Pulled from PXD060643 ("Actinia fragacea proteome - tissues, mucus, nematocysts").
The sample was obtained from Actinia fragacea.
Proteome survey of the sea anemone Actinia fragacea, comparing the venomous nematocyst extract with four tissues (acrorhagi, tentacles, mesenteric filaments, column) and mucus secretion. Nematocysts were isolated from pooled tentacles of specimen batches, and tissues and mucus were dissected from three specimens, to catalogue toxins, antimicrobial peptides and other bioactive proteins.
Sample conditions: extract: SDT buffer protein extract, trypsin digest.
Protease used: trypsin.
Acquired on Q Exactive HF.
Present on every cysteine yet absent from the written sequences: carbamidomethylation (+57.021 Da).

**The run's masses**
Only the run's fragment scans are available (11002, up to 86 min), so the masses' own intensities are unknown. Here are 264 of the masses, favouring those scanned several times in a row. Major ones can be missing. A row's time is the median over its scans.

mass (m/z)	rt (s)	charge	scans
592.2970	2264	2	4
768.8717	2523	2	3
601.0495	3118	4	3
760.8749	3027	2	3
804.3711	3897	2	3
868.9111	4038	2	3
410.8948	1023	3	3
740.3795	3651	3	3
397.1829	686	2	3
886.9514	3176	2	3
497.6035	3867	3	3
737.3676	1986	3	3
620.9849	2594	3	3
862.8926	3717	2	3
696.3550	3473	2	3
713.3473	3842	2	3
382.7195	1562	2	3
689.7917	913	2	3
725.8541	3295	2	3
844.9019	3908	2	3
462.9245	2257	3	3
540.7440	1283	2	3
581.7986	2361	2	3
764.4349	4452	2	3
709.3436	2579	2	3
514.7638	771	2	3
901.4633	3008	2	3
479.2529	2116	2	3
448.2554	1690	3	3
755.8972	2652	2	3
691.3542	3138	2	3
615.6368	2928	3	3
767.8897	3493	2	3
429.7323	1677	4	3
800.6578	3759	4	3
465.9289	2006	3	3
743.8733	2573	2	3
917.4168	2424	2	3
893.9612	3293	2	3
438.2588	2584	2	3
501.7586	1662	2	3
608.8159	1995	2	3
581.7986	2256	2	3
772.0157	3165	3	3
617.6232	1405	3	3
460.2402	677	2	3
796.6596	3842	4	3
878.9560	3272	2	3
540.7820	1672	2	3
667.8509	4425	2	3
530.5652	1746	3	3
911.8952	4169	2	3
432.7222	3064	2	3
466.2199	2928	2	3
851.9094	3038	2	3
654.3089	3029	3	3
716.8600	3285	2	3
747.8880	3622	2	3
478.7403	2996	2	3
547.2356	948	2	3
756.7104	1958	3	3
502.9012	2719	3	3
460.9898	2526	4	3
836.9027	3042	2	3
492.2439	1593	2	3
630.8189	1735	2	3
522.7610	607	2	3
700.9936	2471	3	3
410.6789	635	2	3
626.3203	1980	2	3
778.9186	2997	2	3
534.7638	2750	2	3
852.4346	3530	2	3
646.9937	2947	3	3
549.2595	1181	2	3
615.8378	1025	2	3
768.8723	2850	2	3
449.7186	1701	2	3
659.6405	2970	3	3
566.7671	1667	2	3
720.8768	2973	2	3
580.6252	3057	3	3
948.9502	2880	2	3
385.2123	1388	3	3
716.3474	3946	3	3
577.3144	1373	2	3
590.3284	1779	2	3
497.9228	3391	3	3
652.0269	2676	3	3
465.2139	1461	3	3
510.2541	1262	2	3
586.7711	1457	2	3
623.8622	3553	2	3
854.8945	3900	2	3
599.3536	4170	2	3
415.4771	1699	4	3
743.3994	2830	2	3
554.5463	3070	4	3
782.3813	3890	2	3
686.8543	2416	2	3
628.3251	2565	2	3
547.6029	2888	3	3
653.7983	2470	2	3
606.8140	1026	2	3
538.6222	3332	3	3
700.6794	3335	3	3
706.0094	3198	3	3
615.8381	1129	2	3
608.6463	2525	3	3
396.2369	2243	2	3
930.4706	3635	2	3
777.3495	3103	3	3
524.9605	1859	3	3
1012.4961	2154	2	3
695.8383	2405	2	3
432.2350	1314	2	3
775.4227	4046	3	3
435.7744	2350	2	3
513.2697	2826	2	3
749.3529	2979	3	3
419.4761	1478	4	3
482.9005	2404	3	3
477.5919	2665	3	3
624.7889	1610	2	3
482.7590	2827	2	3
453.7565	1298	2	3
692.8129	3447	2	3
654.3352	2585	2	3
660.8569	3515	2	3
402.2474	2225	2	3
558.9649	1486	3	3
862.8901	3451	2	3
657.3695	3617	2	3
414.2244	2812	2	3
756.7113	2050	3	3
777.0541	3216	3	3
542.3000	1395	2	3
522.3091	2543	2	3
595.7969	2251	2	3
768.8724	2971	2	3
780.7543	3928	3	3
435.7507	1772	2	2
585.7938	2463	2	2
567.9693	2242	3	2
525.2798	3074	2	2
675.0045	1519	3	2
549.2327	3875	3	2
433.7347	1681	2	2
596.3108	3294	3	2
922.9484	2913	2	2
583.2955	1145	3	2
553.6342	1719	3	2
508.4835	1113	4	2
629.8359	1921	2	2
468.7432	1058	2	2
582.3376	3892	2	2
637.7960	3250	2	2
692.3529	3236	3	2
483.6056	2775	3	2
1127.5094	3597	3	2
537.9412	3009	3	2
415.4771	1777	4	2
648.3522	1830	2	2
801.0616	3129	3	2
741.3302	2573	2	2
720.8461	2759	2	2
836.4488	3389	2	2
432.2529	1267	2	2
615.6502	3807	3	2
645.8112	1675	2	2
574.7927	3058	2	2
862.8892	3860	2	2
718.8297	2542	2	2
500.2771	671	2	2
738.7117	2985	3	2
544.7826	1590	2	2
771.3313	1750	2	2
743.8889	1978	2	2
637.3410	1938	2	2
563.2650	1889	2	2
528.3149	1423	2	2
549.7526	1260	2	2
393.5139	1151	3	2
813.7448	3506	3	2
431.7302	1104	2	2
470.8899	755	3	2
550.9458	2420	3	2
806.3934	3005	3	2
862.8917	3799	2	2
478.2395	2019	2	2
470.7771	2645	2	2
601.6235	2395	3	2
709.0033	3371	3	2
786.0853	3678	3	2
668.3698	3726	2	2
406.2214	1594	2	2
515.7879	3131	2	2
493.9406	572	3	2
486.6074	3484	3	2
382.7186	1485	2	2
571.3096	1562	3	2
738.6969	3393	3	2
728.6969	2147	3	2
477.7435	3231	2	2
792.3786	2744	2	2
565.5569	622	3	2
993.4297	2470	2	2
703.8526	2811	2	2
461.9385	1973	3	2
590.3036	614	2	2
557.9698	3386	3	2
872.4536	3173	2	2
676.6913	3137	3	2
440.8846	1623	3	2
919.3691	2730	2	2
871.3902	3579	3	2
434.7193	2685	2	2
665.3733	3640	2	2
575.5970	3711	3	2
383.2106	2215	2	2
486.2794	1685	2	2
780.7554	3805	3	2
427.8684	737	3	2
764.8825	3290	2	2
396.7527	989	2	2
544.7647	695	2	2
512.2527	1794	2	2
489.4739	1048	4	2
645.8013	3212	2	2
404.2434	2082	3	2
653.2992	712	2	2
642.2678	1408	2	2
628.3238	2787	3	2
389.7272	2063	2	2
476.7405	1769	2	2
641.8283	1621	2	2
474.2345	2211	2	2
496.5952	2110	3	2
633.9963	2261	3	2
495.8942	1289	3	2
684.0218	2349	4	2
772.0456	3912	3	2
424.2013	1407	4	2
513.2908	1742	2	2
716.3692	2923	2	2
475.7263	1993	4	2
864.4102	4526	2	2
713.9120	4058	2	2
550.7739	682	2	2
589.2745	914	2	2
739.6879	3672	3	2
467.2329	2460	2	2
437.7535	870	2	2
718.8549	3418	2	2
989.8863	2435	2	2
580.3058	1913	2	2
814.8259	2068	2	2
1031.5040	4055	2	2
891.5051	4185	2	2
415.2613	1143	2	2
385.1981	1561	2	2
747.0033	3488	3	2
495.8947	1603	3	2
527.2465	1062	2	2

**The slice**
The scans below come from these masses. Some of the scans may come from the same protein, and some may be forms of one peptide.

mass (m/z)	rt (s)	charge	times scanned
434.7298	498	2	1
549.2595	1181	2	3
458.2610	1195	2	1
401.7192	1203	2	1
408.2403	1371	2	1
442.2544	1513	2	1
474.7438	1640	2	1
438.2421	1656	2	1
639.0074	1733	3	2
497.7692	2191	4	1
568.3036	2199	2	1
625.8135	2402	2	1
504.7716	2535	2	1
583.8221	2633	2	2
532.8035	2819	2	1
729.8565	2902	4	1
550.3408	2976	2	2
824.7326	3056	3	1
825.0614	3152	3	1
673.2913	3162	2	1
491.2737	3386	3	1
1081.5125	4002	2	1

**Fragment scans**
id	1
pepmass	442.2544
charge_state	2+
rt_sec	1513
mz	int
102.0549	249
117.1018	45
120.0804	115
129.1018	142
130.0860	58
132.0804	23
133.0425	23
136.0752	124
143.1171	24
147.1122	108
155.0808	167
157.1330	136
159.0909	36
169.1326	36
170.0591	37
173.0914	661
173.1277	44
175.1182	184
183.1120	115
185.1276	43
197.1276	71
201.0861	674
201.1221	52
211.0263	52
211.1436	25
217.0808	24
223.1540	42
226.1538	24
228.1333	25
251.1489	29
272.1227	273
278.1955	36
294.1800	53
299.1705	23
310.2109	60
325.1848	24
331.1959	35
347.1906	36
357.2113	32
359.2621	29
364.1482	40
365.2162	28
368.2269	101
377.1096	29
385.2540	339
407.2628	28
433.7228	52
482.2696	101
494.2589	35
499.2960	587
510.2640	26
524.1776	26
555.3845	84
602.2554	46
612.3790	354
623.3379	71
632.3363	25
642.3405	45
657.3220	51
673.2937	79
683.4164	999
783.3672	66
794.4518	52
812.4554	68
Possible peptides:
- EAAVPQLR	15%
- PSSLNIPR	10%
- AEAVPQLR	10%
Explained peaks (first sequence):
683.4164 y6
201.0861 b2
173.0914 a2
612.3790 y5
272.1227 b3
102.0549 a1
175.1182 y1
197.1276 VP internal
169.1326 VP-CO internal
325.1848 VPQ internal

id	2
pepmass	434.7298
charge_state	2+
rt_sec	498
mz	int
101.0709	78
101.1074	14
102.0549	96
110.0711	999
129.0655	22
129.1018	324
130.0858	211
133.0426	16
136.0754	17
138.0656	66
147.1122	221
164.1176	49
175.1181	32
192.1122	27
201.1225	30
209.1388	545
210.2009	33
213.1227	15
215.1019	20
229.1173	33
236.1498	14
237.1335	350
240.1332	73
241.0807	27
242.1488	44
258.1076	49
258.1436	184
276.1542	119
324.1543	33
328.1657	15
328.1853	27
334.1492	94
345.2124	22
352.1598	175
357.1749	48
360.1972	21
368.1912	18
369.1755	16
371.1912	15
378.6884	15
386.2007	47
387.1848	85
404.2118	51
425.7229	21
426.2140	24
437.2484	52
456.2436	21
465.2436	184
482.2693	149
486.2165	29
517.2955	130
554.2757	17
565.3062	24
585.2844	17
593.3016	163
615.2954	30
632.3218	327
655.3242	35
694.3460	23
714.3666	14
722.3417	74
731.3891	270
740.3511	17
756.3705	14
Possible peptides:
- HVDLQEK	99%
Explained peaks:
110.0711 immonium H
209.1388 a2
237.1335 b2
632.3218 y5
129.1018 y1-H2O
731.3891 y6
147.1122 y1
130.0858 y1-NH3
258.1436 y2-H2O
465.2436 b4
352.1598 b3
593.3016 b5
517.2955 y4
276.1542 y2
102.0549 immonium E
334.1492 b3-H2O
387.1848 y3-NH3
101.0709 immonium Q
722.3417 b6
437.2484 a4
404.2118 y3
258.1076 QE internal
357.1749 DLQ internal
386.2007 y3-H2O
242.1488 LQ internal
229.1173 DL internal
201.1225 DL-CO internal
615.2954 y5-NH3
486.2165 DLQE internal
328.1853 VDL internal
426.2140 prec-NH3++
565.3062 a5
694.3460 a6
425.7229 prec-H2O++
456.2436 VDLQ internal
215.1019 VD internal
371.1912 LQE internal
101.1074 immonium K
714.3666 y6-NH3

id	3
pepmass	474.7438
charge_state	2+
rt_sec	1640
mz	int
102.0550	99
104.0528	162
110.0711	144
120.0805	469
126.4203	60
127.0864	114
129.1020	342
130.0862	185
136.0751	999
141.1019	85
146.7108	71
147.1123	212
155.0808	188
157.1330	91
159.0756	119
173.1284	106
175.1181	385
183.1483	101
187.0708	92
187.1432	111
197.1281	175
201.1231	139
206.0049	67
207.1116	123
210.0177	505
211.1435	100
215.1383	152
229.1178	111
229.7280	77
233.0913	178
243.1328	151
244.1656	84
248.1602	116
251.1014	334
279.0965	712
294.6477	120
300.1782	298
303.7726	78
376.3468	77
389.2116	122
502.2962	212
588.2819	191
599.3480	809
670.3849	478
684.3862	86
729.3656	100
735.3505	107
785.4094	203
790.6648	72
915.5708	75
Possible peptides:
- YDAPIVDR	99%
Explained peaks:
136.0751 immonium Y
599.3480 y5
279.0965 b2
670.3849 y6
175.1181 y1
251.1014 a2
300.1782 y5++
502.2962 y4
785.4094 y7
389.2116 y3
159.0756 DA-CO internal
183.1483 PI-CO internal
211.1435 PI internal
187.0708 DA internal

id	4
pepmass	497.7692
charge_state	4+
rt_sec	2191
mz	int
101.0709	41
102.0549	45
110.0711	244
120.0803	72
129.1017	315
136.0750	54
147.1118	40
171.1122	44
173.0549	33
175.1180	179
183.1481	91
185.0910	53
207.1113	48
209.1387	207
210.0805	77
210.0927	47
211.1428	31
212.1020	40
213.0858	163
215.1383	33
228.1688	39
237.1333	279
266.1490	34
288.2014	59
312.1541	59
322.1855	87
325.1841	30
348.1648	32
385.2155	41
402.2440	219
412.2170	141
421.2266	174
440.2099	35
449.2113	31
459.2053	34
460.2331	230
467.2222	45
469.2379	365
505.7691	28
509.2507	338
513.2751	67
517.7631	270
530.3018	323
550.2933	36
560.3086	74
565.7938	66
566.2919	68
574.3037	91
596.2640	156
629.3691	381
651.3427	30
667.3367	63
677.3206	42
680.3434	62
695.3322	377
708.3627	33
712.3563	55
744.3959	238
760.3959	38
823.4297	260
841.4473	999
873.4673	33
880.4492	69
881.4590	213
Possible peptides:
- HVETEVKNPLPDVQNIR	99%
Explained peaks:
841.4473 y7
629.3691 y5
695.3322 b6
469.2379 b8++
509.2507 b9-NH3++
530.3018 y4
237.1333 b2
517.7631 b9++
823.4297 b7
110.0711 immonium H
744.3959 y6
460.2331 b8-H2O++
402.2440 y3
209.1387 a2
175.1180 y1
421.2266 y7++
213.0858 PD internal
596.2640 b5
412.2170 b7++
574.3037 b10++
183.1481 PL-CO internal
566.2919 b10-NH3++ isotope
513.2751 y4-NH3
565.7938 b10-NH3++
667.3367 a6
680.3434 b12++
288.2014 y2
312.1541 PDV internal
185.0910 PD-CO internal
467.2222 b4
102.0549 immonium E
677.3206 b6-H2O
385.2155 y3-NH3
101.0709 immonium Q
212.1020 NP internal
228.1688 VK internal
440.2099 PDVQ internal
459.2053 VETE internal
211.1428 PL internal
449.2113 b4-H2O
325.1841 NPL internal

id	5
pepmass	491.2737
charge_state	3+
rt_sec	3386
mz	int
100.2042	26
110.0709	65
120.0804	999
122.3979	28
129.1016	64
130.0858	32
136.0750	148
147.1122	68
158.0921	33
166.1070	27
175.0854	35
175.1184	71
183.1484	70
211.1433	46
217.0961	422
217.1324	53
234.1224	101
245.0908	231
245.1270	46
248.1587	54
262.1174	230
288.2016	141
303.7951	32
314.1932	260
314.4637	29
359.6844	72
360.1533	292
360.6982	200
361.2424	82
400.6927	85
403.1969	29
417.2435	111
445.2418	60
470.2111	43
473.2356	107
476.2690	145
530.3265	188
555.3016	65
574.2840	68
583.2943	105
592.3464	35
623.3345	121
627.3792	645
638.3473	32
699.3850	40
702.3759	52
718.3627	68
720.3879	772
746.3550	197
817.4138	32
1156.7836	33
Possible peptides:
- GAFHGLYVPLEIR	99%
Explained peaks:
120.0804 immonium F
627.3792 y5
314.1932 y5++
746.3550 b7
530.3265 y4
136.0750 immonium Y
288.2016 y2
417.2435 y3
583.2943 b6
175.1184 y1
183.1484 PL-CO internal
718.3627 a7
555.3016 a6
110.0709 immonium H
211.1433 PL internal
470.2111 b5
699.3850 y12-NH3++
158.0921 y1-NH3

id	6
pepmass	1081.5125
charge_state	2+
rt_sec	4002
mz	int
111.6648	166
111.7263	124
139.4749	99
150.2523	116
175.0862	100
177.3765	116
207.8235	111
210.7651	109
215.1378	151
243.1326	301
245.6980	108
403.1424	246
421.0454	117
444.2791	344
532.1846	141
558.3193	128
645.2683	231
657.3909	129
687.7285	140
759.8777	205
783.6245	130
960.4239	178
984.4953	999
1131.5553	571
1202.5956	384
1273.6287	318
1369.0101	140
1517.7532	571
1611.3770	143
Possible peptides:
- IEESADPFAAFPDDVNPVTK	90%
Explained peaks:
984.4953 y9
1131.5553 y10
1517.7532 y14
1202.5956 y11
444.2791 y4
1273.6287 y12
243.1326 b2
403.1424 ESAD internal
645.2683 b6
960.4239 b9
215.1378 a2
657.3909 y6
558.3193 y5

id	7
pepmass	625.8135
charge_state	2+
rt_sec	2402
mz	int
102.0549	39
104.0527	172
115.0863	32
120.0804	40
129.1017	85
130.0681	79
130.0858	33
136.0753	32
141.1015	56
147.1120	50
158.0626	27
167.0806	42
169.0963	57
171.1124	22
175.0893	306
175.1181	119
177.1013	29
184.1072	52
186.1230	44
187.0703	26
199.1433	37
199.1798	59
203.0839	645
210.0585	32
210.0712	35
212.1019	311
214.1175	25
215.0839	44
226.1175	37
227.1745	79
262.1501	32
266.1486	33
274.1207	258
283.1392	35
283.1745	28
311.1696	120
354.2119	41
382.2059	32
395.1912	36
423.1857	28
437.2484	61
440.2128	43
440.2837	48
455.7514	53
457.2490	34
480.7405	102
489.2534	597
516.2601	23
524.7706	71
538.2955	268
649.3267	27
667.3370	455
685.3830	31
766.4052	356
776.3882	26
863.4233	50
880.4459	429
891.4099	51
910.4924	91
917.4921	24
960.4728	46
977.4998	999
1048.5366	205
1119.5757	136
Possible peptides:
- MAAPNVETYVR	99%
Explained peaks:
977.4998 y8
203.0839 b2
489.2534 y8++
667.3370 y5
880.4459 y7
766.4052 y6
212.1019 PN internal
175.0893 a2
538.2955 y4
274.1207 b3
1048.5366 y9
104.0527 immonium M
1119.5757 y10
311.1696 PNV internal
175.1181 y1
480.7405 y8-NH3++
524.7706 y9++
437.2484 y3
169.0963 AP internal
141.1015 AP-CO internal
184.1072 PN-CO internal
863.4233 y7-NH3
960.4728 y8-NH3
186.1230 NV-CO internal
440.2128 PNVE internal
102.0549 immonium E
283.1392 APN internal
382.2059 APNV internal
136.0753 immonium Y
649.3267 y5-H2O
214.1175 NV internal
516.2601 y9-NH3++

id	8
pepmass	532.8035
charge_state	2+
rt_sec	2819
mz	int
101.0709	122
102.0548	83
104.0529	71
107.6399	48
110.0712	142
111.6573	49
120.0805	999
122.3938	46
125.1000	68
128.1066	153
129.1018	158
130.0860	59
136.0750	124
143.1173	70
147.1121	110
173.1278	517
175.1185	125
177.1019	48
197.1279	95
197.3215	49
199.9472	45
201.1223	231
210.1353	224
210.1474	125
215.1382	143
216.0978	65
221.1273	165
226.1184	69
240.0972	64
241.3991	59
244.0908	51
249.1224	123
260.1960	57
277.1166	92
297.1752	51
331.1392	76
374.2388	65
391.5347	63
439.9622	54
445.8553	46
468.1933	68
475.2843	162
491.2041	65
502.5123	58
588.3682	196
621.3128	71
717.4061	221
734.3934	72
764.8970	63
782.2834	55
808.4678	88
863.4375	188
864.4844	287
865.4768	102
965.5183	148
Possible peptides:
- ISFELTNIK	99%
Explained peaks:
120.0805 immonium F
173.1278 a2
864.4844 y7
201.1223 b2
717.4061 y6
588.3682 y5
475.2843 y4
129.1018 y1-H2O
215.1382 LT internal
249.1224 FE-CO internal
147.1121 y1
197.1279 LT-H2O internal
277.1166 FE internal
102.0548 immonium E
374.2388 y3
216.0978 TN internal
130.0860 y1-NH3
260.1960 y2

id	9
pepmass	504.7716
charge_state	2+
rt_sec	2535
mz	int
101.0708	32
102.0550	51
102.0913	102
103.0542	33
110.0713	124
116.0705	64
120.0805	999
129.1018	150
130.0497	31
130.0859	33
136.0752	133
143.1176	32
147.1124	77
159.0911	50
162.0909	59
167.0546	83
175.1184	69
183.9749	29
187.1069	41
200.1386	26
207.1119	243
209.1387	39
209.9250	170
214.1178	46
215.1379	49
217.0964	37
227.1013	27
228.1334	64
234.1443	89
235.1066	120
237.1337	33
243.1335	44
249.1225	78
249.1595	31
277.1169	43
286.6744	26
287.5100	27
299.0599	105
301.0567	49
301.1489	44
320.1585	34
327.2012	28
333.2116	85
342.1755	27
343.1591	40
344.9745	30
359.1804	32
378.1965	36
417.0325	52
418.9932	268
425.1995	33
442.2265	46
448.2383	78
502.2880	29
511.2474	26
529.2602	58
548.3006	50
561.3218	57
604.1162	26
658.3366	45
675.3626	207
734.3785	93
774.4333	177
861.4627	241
Possible peptides:
- FSVNLDVSK	99%
Explained peaks:
120.0805 immonium F
207.1119 a2
861.4627 y8
675.3626 y6
774.4333 y7
129.1018 y1-H2O
235.1066 b2
234.1443 y2
333.2116 y3
448.2383 y4
147.1124 y1
228.1334 NL internal
561.3218 y5
214.1178 VN internal
442.2265 VNLD internal
658.3366 y6-NH3
301.1489 SVN internal
187.1069 SV internal
343.1591 NLD internal
217.0964 b2-H2O
130.0859 y1-NH3
327.2012 VNL internal
200.1386 NL-CO internal

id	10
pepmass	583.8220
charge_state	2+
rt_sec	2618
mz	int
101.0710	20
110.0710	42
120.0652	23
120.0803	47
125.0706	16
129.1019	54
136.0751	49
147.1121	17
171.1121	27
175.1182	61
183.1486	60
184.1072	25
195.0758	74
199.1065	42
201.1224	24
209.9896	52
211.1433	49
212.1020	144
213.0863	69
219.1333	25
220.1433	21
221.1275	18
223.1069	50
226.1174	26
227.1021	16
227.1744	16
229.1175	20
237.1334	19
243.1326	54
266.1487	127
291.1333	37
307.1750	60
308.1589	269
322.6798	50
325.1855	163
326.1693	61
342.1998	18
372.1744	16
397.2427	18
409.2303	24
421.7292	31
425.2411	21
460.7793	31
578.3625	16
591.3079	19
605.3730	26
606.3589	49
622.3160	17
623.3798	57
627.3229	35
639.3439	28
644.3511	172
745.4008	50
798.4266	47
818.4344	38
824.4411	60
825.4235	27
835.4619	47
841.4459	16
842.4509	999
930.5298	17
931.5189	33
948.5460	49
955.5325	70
Possible peptides:
- NPLPTPQMLR	99%
Explained peaks:
842.4509 y7
308.1589 b3-NH3
644.3511 y5
325.1855 b3
212.1020 b2
195.0758 b2-NH3
955.5325 y8
175.1182 y1
824.4411 y7-H2O
307.1750 b3-H2O
183.1486 PL-CO internal
745.4008 y6
322.6798 y5++
211.1433 PL internal
199.1065 PT internal
627.3229 y5-NH3
421.7292 y7++
171.1121 PT-CO internal
825.4235 y7-NH3
226.1174 PQ internal
184.1072 a2
101.0710 immonium Q

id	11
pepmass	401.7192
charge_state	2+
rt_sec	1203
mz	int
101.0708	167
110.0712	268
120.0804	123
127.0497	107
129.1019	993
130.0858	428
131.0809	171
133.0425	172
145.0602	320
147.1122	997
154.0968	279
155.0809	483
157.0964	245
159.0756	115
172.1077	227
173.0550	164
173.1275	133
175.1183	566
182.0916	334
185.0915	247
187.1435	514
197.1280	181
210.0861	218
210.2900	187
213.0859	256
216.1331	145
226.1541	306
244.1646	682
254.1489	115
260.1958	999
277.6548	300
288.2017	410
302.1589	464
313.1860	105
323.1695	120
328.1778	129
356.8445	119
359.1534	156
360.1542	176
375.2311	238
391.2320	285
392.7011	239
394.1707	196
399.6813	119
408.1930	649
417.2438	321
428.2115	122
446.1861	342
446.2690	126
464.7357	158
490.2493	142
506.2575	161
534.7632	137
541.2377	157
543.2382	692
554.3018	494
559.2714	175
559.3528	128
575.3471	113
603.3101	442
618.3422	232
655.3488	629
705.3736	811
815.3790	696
Possible peptides:
- PSKDDIK	99%
Explained peaks:
260.1958 y2
147.1122 y1
129.1019 y1-H2O
705.3736 y6
543.2382 b5
130.0858 y1-NH3
446.1861 SKDD internal
185.0915 b2
157.0964 a2
618.3422 y5
359.1534 KDD internal
490.2493 y4
428.2115 b4
313.1860 b3

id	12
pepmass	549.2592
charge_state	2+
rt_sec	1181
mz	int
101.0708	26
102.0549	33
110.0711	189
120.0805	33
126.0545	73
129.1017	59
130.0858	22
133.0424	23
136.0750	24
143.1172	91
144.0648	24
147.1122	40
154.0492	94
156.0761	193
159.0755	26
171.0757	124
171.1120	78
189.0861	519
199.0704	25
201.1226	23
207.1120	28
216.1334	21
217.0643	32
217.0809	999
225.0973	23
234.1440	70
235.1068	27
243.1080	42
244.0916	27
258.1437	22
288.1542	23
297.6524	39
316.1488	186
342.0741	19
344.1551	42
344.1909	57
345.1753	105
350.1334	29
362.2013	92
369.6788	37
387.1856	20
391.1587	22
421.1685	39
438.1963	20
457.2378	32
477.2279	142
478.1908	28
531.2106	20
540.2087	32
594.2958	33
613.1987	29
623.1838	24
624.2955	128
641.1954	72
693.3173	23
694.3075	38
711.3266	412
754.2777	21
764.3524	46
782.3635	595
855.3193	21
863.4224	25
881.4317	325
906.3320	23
Possible peptides:
- SEVASFDQSK	99%
Explained peaks:
217.0809 b2
782.3635 y7
189.0861 a2
711.3266 y6
881.4317 y8
316.1488 b3
477.2279 y4
624.2955 y5
345.1753 y3-NH3
362.2013 y3
143.1172 VA-CO internal
171.1120 VA internal
234.1440 y2
129.1017 y1-H2O
344.1909 y3-H2O
764.3524 y7-H2O
147.1122 y1
421.1685 ASFD internal
694.3075 y6-NH3
120.0805 immonium F
102.0549 immonium E
350.1334 SFD internal
207.1120 SF-CO internal
478.1908 SFDQ internal
244.0916 DQ internal
235.1068 SF internal
159.0755 AS internal
101.0708 immonium Q
863.4224 y8-H2O
199.0704 b2-H2O
693.3173 y6-H2O
288.1542 a3
130.0858 y1-NH3
258.1437 VAS internal
391.1587 FDQ internal
216.1334 y2-H2O
387.1856 b4

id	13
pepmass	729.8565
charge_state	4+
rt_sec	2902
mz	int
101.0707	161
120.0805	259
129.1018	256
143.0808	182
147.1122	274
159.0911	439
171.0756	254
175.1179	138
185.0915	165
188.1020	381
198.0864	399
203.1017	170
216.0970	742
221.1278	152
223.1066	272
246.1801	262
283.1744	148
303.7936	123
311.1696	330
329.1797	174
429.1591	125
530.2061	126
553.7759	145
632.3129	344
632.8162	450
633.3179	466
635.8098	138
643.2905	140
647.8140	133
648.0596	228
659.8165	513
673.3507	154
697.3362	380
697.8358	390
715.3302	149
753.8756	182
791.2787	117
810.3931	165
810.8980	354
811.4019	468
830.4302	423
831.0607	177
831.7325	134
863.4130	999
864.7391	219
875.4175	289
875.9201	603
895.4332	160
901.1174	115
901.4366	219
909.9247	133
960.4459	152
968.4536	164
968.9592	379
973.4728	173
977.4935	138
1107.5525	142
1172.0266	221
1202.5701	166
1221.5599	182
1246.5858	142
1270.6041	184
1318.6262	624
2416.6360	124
Possible peptides:
- NTLPSDETIKQ[+0.9840]ELQPDEFPDRSEVK	50%
- NTLPSDETIKQELQ[+0.9840]PDEFPDRSEVK	45%
These differ only in where the modification sits.
Explained peaks (first sequence):
863.4130 y22+++
216.0970 b2
1318.6262 y11
659.8165 y11++
830.4302 y7
198.0864 b2-H2O
188.1020 a2
311.1696 b3-H2O
147.1122 y1
246.1801 y2
120.0805 immonium F
129.1018 y1-H2O
648.0596 y22++++ isotope
1221.5599 y10
831.0607 y21+++
329.1797 b3
973.4728 y16++
1202.5701 y20++
101.0707 immonium Q
715.3302 y12-NH3++
553.7759 y9++
643.2905 PSDETI internal
977.4935 y8
647.8140 y22++++
530.2061 PSDET internal
429.1591 PSDE internal
901.1174 y23+++

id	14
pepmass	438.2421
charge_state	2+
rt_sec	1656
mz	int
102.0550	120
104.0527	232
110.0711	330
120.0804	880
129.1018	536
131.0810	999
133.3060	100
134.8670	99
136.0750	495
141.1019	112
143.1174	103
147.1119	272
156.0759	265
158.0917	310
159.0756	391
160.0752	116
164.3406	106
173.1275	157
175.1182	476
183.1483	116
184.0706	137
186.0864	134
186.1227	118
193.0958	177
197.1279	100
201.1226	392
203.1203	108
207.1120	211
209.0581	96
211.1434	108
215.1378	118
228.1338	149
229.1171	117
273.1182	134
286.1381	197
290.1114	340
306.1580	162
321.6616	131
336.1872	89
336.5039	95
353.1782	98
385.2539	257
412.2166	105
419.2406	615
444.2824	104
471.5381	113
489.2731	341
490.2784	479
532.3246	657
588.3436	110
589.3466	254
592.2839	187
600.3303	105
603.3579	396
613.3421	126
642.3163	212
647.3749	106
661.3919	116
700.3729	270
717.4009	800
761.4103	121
Possible peptides:
- SANALLMR	99%
Explained peaks:
131.0810 a2
717.4009 y6
532.3246 y4
419.2406 y3
175.1182 y1
603.3579 y5
159.0756 b2
158.0917 y1-NH3
700.3729 y6-NH3
104.0527 immonium M
306.1580 y2
273.1182 b3

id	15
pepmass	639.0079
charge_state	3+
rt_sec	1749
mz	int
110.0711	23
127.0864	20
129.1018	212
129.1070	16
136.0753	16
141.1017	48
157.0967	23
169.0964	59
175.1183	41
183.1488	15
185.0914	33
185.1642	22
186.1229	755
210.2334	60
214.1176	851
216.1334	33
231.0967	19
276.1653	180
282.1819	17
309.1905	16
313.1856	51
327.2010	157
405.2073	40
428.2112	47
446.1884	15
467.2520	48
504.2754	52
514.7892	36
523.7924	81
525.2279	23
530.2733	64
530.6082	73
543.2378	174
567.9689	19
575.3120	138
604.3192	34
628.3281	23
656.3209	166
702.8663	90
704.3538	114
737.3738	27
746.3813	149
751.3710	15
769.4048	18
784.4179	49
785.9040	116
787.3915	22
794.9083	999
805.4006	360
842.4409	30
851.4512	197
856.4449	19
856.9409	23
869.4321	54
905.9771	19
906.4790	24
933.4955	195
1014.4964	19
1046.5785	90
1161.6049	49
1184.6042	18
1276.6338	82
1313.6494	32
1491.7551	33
Possible peptides:
- NVIPSKDDIKTEAVETR	99%
Explained peaks:
794.9083 y14++
214.1176 b2
186.1229 a2
805.4006 y7
851.4512 y15++
933.4955 y8
276.1653 y2
543.2378 PSKDD internal
656.3209 PSKDDI internal
327.2010 b3
746.3813 y13++
575.3120 y5
785.9040 y14-H2O++
704.3538 y6
1046.5785 y9
702.8663 y12++
1276.6338 y11
523.7924 y9++
530.6082 y14+++ isotope
530.2733 y14+++
869.4321 b8
504.2754 y4
313.1856 PSK internal
1161.6049 y10
467.2520 y8++
428.2112 PSKD internal
175.1183 y1
405.2073 y3
514.7892 y9-H2O++
216.1334 SK internal
185.0914 PS internal
1491.7551 y13
842.4409 y15-H2O++
737.3738 b7-NH3
157.0967 PS-CO internal
787.3915 y7-H2O
231.0967 TE internal
567.9689 y15+++
309.1905 b3-H2O
446.1884 SKDD internal

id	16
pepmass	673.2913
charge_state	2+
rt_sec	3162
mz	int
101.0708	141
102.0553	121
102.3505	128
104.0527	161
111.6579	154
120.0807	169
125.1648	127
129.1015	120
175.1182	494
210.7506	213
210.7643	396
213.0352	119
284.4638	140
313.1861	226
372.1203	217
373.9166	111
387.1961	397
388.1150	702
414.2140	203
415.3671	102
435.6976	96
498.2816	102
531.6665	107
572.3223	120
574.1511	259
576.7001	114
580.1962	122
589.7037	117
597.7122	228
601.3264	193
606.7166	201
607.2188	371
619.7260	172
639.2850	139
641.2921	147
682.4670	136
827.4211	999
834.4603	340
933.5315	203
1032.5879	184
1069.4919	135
Possible peptides:
- [-17.0265]-QEM[+15.9949]MPETLPDR	60%
- [-17.0265]-QEMM[+15.9949]PETLPDR	40%
These differ only in where the modification sits.
Explained peaks (first sequence):
827.4211 y7
388.1150 b3
175.1182 y1
387.1961 y3
414.2140 y7++
601.3264 y5
104.0527 immonium M
641.2921 prec-CH4SO++
101.0708 immonium Q
102.0553 immonium E

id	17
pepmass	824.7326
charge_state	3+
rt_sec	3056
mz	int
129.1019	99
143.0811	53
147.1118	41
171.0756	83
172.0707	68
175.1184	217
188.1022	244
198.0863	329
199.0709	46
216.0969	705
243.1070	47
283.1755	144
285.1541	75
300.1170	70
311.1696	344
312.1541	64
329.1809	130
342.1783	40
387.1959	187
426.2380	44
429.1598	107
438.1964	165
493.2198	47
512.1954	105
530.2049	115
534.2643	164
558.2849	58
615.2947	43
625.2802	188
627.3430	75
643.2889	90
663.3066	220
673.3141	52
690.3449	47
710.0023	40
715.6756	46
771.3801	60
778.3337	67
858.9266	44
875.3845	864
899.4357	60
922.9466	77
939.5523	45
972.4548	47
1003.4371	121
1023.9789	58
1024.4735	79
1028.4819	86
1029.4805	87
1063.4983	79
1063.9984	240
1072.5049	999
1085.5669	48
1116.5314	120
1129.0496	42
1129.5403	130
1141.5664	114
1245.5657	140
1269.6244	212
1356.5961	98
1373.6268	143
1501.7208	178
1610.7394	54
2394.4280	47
Possible peptides:
- NTLPSDETIKQELQPDEFPDR	99%
Explained peaks:
1072.5049 y18++
875.3845 y7
216.0969 b2
311.1696 b3-H2O
198.0863 b2-H2O
188.1022 a2
1063.9984 y18-NH3++
663.3066 y5
175.1184 y1
387.1959 y3
1501.7208 y12
438.1964 y7++
534.2643 y4
1373.6268 y11
1245.5657 y10
329.1809 b3
1003.4371 y8
1116.5314 y9
530.2049 PSDET internal
429.1598 PSDE internal
1356.5961 y11-NH3
643.2889 PSDETI internal
1063.4983 y18-H2O++
1024.4735 y17++ isotope
922.9466 y15++
300.1170 PSD internal
778.3337 y6
312.1541 b3-NH3
1023.9789 y17++
493.2198 y8-H2O++
199.0709 b2-NH3
1129.0496 y19++

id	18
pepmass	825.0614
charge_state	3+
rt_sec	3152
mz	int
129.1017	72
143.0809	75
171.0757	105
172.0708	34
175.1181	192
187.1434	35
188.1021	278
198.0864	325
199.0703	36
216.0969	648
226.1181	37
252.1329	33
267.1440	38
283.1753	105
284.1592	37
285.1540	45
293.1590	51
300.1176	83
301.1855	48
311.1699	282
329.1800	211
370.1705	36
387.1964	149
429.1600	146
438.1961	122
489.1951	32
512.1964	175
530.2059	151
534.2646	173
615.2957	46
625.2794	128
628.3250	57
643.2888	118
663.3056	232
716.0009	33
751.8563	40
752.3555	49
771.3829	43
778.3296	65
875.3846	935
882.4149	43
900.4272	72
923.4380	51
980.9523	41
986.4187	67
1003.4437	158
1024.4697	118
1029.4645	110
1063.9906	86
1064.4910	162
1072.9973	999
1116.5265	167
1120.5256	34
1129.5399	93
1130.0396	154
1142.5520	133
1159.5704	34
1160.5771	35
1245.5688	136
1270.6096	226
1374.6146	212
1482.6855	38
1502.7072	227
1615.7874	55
Against scan 17, the neutral mass is about 0.99 Da heavier. The peaks in common include that scan's y4, y5, y6, y7, y7++, y8, y9 and y10. Shifted by that mass, divided by the ion's charge: that scan's y11 to 1374.6146, y12 to 1502.7072, y15++ to 923.4380, y17++ to 1024.4697, y18++ to 1072.9973.
Possible peptides:
- NTLPSDETIKQ[+0.9840]ELQPDEFPDR	99%
Explained peaks:
1072.9973 y18++
875.3846 y7
216.0969 b2
198.0864 b2-H2O
311.1699 b3-H2O
188.1021 a2
663.3056 y5
1502.7072 y12
1374.6146 y11
329.1800 b3
175.1181 y1
534.2646 y4
1116.5265 y9
1064.4910 y18-NH3++
1003.4437 y8
1130.0396 y19++ isotope
530.2059 PSDET internal
387.1964 y3
429.1600 PSDE internal
1245.5688 y10
438.1961 y7++
1024.4697 y17++
643.2888 PSDETI internal
1129.5399 y19++
1063.9906 y18-H2O++
300.1176 PSD internal
986.4187 y8-NH3
778.3296 y6
1615.7874 y13
923.4380 y15++
752.3555 y12++ isotope
301.1855 a3
980.9523 y16++
751.8563 y12++
226.1181 QP internal
370.1705 y3-NH3
199.0703 b2-NH3
1120.5256 y19-H2O++
489.1951 PDEF internal

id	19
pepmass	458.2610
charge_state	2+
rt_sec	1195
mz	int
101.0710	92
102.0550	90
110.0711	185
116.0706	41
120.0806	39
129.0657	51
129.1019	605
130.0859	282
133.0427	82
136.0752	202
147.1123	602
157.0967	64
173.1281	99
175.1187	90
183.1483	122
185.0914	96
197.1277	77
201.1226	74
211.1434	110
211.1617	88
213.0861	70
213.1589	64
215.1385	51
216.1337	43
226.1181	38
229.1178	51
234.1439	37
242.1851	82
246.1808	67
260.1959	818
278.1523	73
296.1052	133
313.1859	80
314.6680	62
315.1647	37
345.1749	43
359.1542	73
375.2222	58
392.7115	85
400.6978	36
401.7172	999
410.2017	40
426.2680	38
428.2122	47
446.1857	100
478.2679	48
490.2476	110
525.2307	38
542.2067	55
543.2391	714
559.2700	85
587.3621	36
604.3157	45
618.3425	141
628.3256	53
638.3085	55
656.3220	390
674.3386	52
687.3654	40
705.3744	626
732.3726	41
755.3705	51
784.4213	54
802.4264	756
Compared with scan 11, this peptide measures about 113.08 Da heavier. Recurring here: that scan's y1, y2, y4, y5 and y6. Moved by the same mass: scan 11's b3 to 426.2680 (b4 here), b5 to 656.3220 (b6 here).
Possible peptides:
- IPSKDDIK	99%
Explained peaks:
401.7172 y7++
260.1959 y2
802.4264 y7
543.2391 PSKDD internal
705.3744 y6
129.1019 y1-H2O
147.1123 y1
656.3220 b6
130.0859 y1-NH3
618.3425 y5
183.1483 a2
211.1434 b2
490.2476 y4
446.1857 SKDD internal
185.0914 PS internal
392.7115 y7-H2O++
242.1851 y2-H2O
313.1859 PSK internal
201.1226 DI-CO internal
359.1542 KDD internal
157.0967 PS-CO internal
375.2222 y3
638.3085 b6-H2O
784.4213 y7-H2O
628.3256 a6
229.1178 DI internal
428.2122 PSKD internal
216.1337 SK internal
687.3654 y6-H2O
426.2680 b4

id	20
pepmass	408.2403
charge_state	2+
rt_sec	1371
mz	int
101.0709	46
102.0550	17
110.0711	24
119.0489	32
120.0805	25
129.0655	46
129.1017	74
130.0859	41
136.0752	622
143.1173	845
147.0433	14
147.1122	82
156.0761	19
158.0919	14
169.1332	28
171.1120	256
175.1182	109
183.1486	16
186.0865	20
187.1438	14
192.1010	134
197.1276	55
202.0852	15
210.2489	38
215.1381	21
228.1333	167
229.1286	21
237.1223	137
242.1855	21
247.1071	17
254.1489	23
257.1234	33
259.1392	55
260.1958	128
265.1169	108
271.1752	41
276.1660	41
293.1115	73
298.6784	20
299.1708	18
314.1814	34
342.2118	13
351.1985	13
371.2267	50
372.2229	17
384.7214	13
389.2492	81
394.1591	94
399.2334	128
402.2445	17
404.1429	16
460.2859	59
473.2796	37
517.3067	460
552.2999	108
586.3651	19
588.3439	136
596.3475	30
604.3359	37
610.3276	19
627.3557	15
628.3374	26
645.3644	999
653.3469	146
Possible peptides:
- QVAQITR	70%
Explained peaks:
517.3067 y4
228.1333 b2
588.3439 y5
399.2334 prec-H2O++
175.1182 y1
389.2492 y3
259.1392 y2-NH3
101.0709 a1
271.1752 a3
276.1660 y2
299.1708 b3
372.2229 y3-NH3
158.0919 y1-NH3

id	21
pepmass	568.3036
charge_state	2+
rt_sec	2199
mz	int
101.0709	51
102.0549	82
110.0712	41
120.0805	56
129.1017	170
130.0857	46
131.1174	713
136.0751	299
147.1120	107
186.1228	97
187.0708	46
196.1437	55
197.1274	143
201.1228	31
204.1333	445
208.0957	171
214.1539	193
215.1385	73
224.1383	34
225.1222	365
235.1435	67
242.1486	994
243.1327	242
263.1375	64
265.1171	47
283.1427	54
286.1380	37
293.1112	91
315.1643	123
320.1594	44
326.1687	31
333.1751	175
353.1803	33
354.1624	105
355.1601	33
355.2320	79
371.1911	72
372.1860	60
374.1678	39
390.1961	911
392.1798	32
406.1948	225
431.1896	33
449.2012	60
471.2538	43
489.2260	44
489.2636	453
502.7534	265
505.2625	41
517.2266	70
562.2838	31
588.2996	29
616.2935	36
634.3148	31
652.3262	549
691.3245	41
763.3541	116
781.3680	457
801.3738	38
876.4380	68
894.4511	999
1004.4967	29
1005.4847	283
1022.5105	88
Possible peptides:
- IQLEYVGEGK	99%
Explained peaks:
894.4511 y8
242.1486 b2
390.1961 y4
652.3262 y6
781.3680 y7
489.2636 y5
204.1333 y2
225.1222 b2-NH3
136.0751 immonium Y
1005.4847 y9-NH3
502.7534 y9-H2O++
243.1327 LE internal
406.1948 LEY internal
214.1539 a2
333.1751 y3
129.1017 y1-H2O
315.1643 y3-H2O
763.3541 y7-H2O
147.1120 y1
186.1228 y2-H2O
293.1112 EY internal
1022.5105 y9
102.0549 immonium E
355.2320 b3
215.1385 LE-CO internal
371.1911 QLE internal
876.4380 y8-H2O
235.1435 YV-CO internal
263.1375 YV internal
372.1860 y4-H2O
449.2012 EYVG internal
101.0709 immonium Q
265.1171 EY-CO internal
130.0857 y1-NH3
187.0708 GE internal
320.1594 YVG internal
471.2538 y5-H2O
505.2625 LEYV internal
374.1678 EYV-H2O internal
286.1380 VGE internal
224.1383 b2-H2O
353.1803 QLE-H2O internal
392.1798 EYV internal
634.3148 y6-H2O
1004.4967 y9-H2O

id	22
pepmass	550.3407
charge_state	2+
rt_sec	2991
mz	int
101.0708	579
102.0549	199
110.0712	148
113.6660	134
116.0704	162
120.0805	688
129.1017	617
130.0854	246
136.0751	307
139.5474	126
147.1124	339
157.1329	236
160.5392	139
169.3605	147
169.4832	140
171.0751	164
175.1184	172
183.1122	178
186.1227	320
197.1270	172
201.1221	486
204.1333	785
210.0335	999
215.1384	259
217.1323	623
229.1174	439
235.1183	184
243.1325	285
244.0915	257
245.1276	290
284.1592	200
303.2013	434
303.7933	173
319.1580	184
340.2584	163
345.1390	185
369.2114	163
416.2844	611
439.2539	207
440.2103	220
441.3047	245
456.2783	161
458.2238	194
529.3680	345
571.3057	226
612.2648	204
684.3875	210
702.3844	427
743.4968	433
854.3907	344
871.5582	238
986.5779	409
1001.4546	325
Possible peptides:
- IDQTLLLVGK	99%
Explained peaks:
204.1333 y2
129.1017 y1-H2O
416.2844 y4
101.0708 immonium Q
201.1221 a2
229.1174 b2
303.2013 y3
743.4968 y7
986.5779 y9
529.3680 y5
147.1124 y1
186.1227 y2-H2O
130.0854 y1-NH3
441.3047 TLLL internal
871.5582 y8
571.3057 b5
440.2103 b4-H2O
684.3875 b6
458.2238 b4
345.1390 DQT internal
340.2584 LLL internal
456.2783 QTLL internal

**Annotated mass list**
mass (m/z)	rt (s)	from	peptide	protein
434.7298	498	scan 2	HVDLQEK	Microtubule-associated protein futsch-like (A0A6P8ICI1)
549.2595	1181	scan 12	SEVASFDQSK	Microtubule-associated protein futsch-like (A0A6P8ICI1)
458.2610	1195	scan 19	IPSKDDIK	Microtubule-associated protein futsch-like (A0A6P8ICI1)
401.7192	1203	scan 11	PSKDDIK	Microtubule-associated protein futsch-like (A0A6P8ICI1)
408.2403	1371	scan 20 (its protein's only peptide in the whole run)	QVAQITR (uncertain)	DNA 5'-3' helicase (A0A6P8HZJ2), if the peptide is right (rests on one peptide)
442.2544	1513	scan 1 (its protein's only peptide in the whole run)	EAAVPQLR (only a guess)	Symplekin-like (A0A6P8IH51), if the peptide is right (rests on one peptide)
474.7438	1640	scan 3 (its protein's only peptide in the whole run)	YDAPIVDR	Titin-like isoform X1 (A0A6P8HUC3) (rests on one peptide)
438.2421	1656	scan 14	SANALLMR	Large ribosomal subunit protein eL24 (A0A6P8IQ63)
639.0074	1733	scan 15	NVIPSKDDIKTEAVETR	Microtubule-associated protein futsch-like (A0A6P8ICI1)
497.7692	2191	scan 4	HVETEVKNPLPDVQNIR	Microtubule-associated protein futsch-like (A0A6P8ICI1)
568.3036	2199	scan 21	IQLEYVGEGK	Aminopeptidase W07G4.4 (A0A6P8IMG4)
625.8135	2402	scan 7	MAAPNVETYVR	Aminopeptidase W07G4.4 (A0A6P8IMG4)
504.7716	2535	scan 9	FSVNLDVSK	Protein lethal(2)essential for life-like (A0A6P8I5Z7)
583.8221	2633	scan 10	NPLPTPQMLR	Microtubule-associated protein futsch-like (A0A6P8ICI1)
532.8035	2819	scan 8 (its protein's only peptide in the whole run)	ISFELTNIK	Uncharacterized protein LOC116302021 isoform X1 (A0A6P8IJU7) (rests on one peptide)
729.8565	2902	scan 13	NTLPSDETIKQ[+0.9840]ELQPDEFPDRSEVK (site uncertain)	Microtubule-associated protein futsch-like (A0A6P8ICI1)
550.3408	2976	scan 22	IDQTLLLVGK	Aminopeptidase W07G4.4 (A0A6P8IMG4)
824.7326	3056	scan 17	NTLPSDETIKQELQPDEFPDR	Microtubule-associated protein futsch-like (A0A6P8ICI1)
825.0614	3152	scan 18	NTLPSDETIKQ[+0.9840]ELQPDEFPDR	Microtubule-associated protein futsch-like (A0A6P8ICI1)
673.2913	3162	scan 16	[-17.0265]-QEM[+15.9949]MPETLPDR (site uncertain)	Microtubule-associated protein futsch-like (A0A6P8ICI1)
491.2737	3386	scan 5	GAFHGLYVPLEIR	Aminopeptidase W07G4.4 (A0A6P8IMG4)
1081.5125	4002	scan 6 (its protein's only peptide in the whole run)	IEESADPFAAFPDDVNPVTK	Succinate dehydrogenase assembly factor 4, mitochondrial (A0A6P8J1M6) (rests on one peptide)

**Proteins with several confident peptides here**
- Scans 2, 4, 10, 11, 12, 13, 15, 16, 17, 18 and 19: 10 peptides of Microtubule-associated protein futsch-like (LOC116298974, A0A6P8ICI1, Actinia tenebrosa). These scans cover residues 28-52, 61-67, 98-114, 181-190, 267-287 and 297-313 of its 348 residues.
- Scans 5, 7, 21 and 22: 4 peptides of Aminopeptidase W07G4.4 (LOC116302420, A0A6P8IMG4, Actinia tenebrosa). These scans cover residues 129-141, 189-199 and 243-262 of its 514 residues.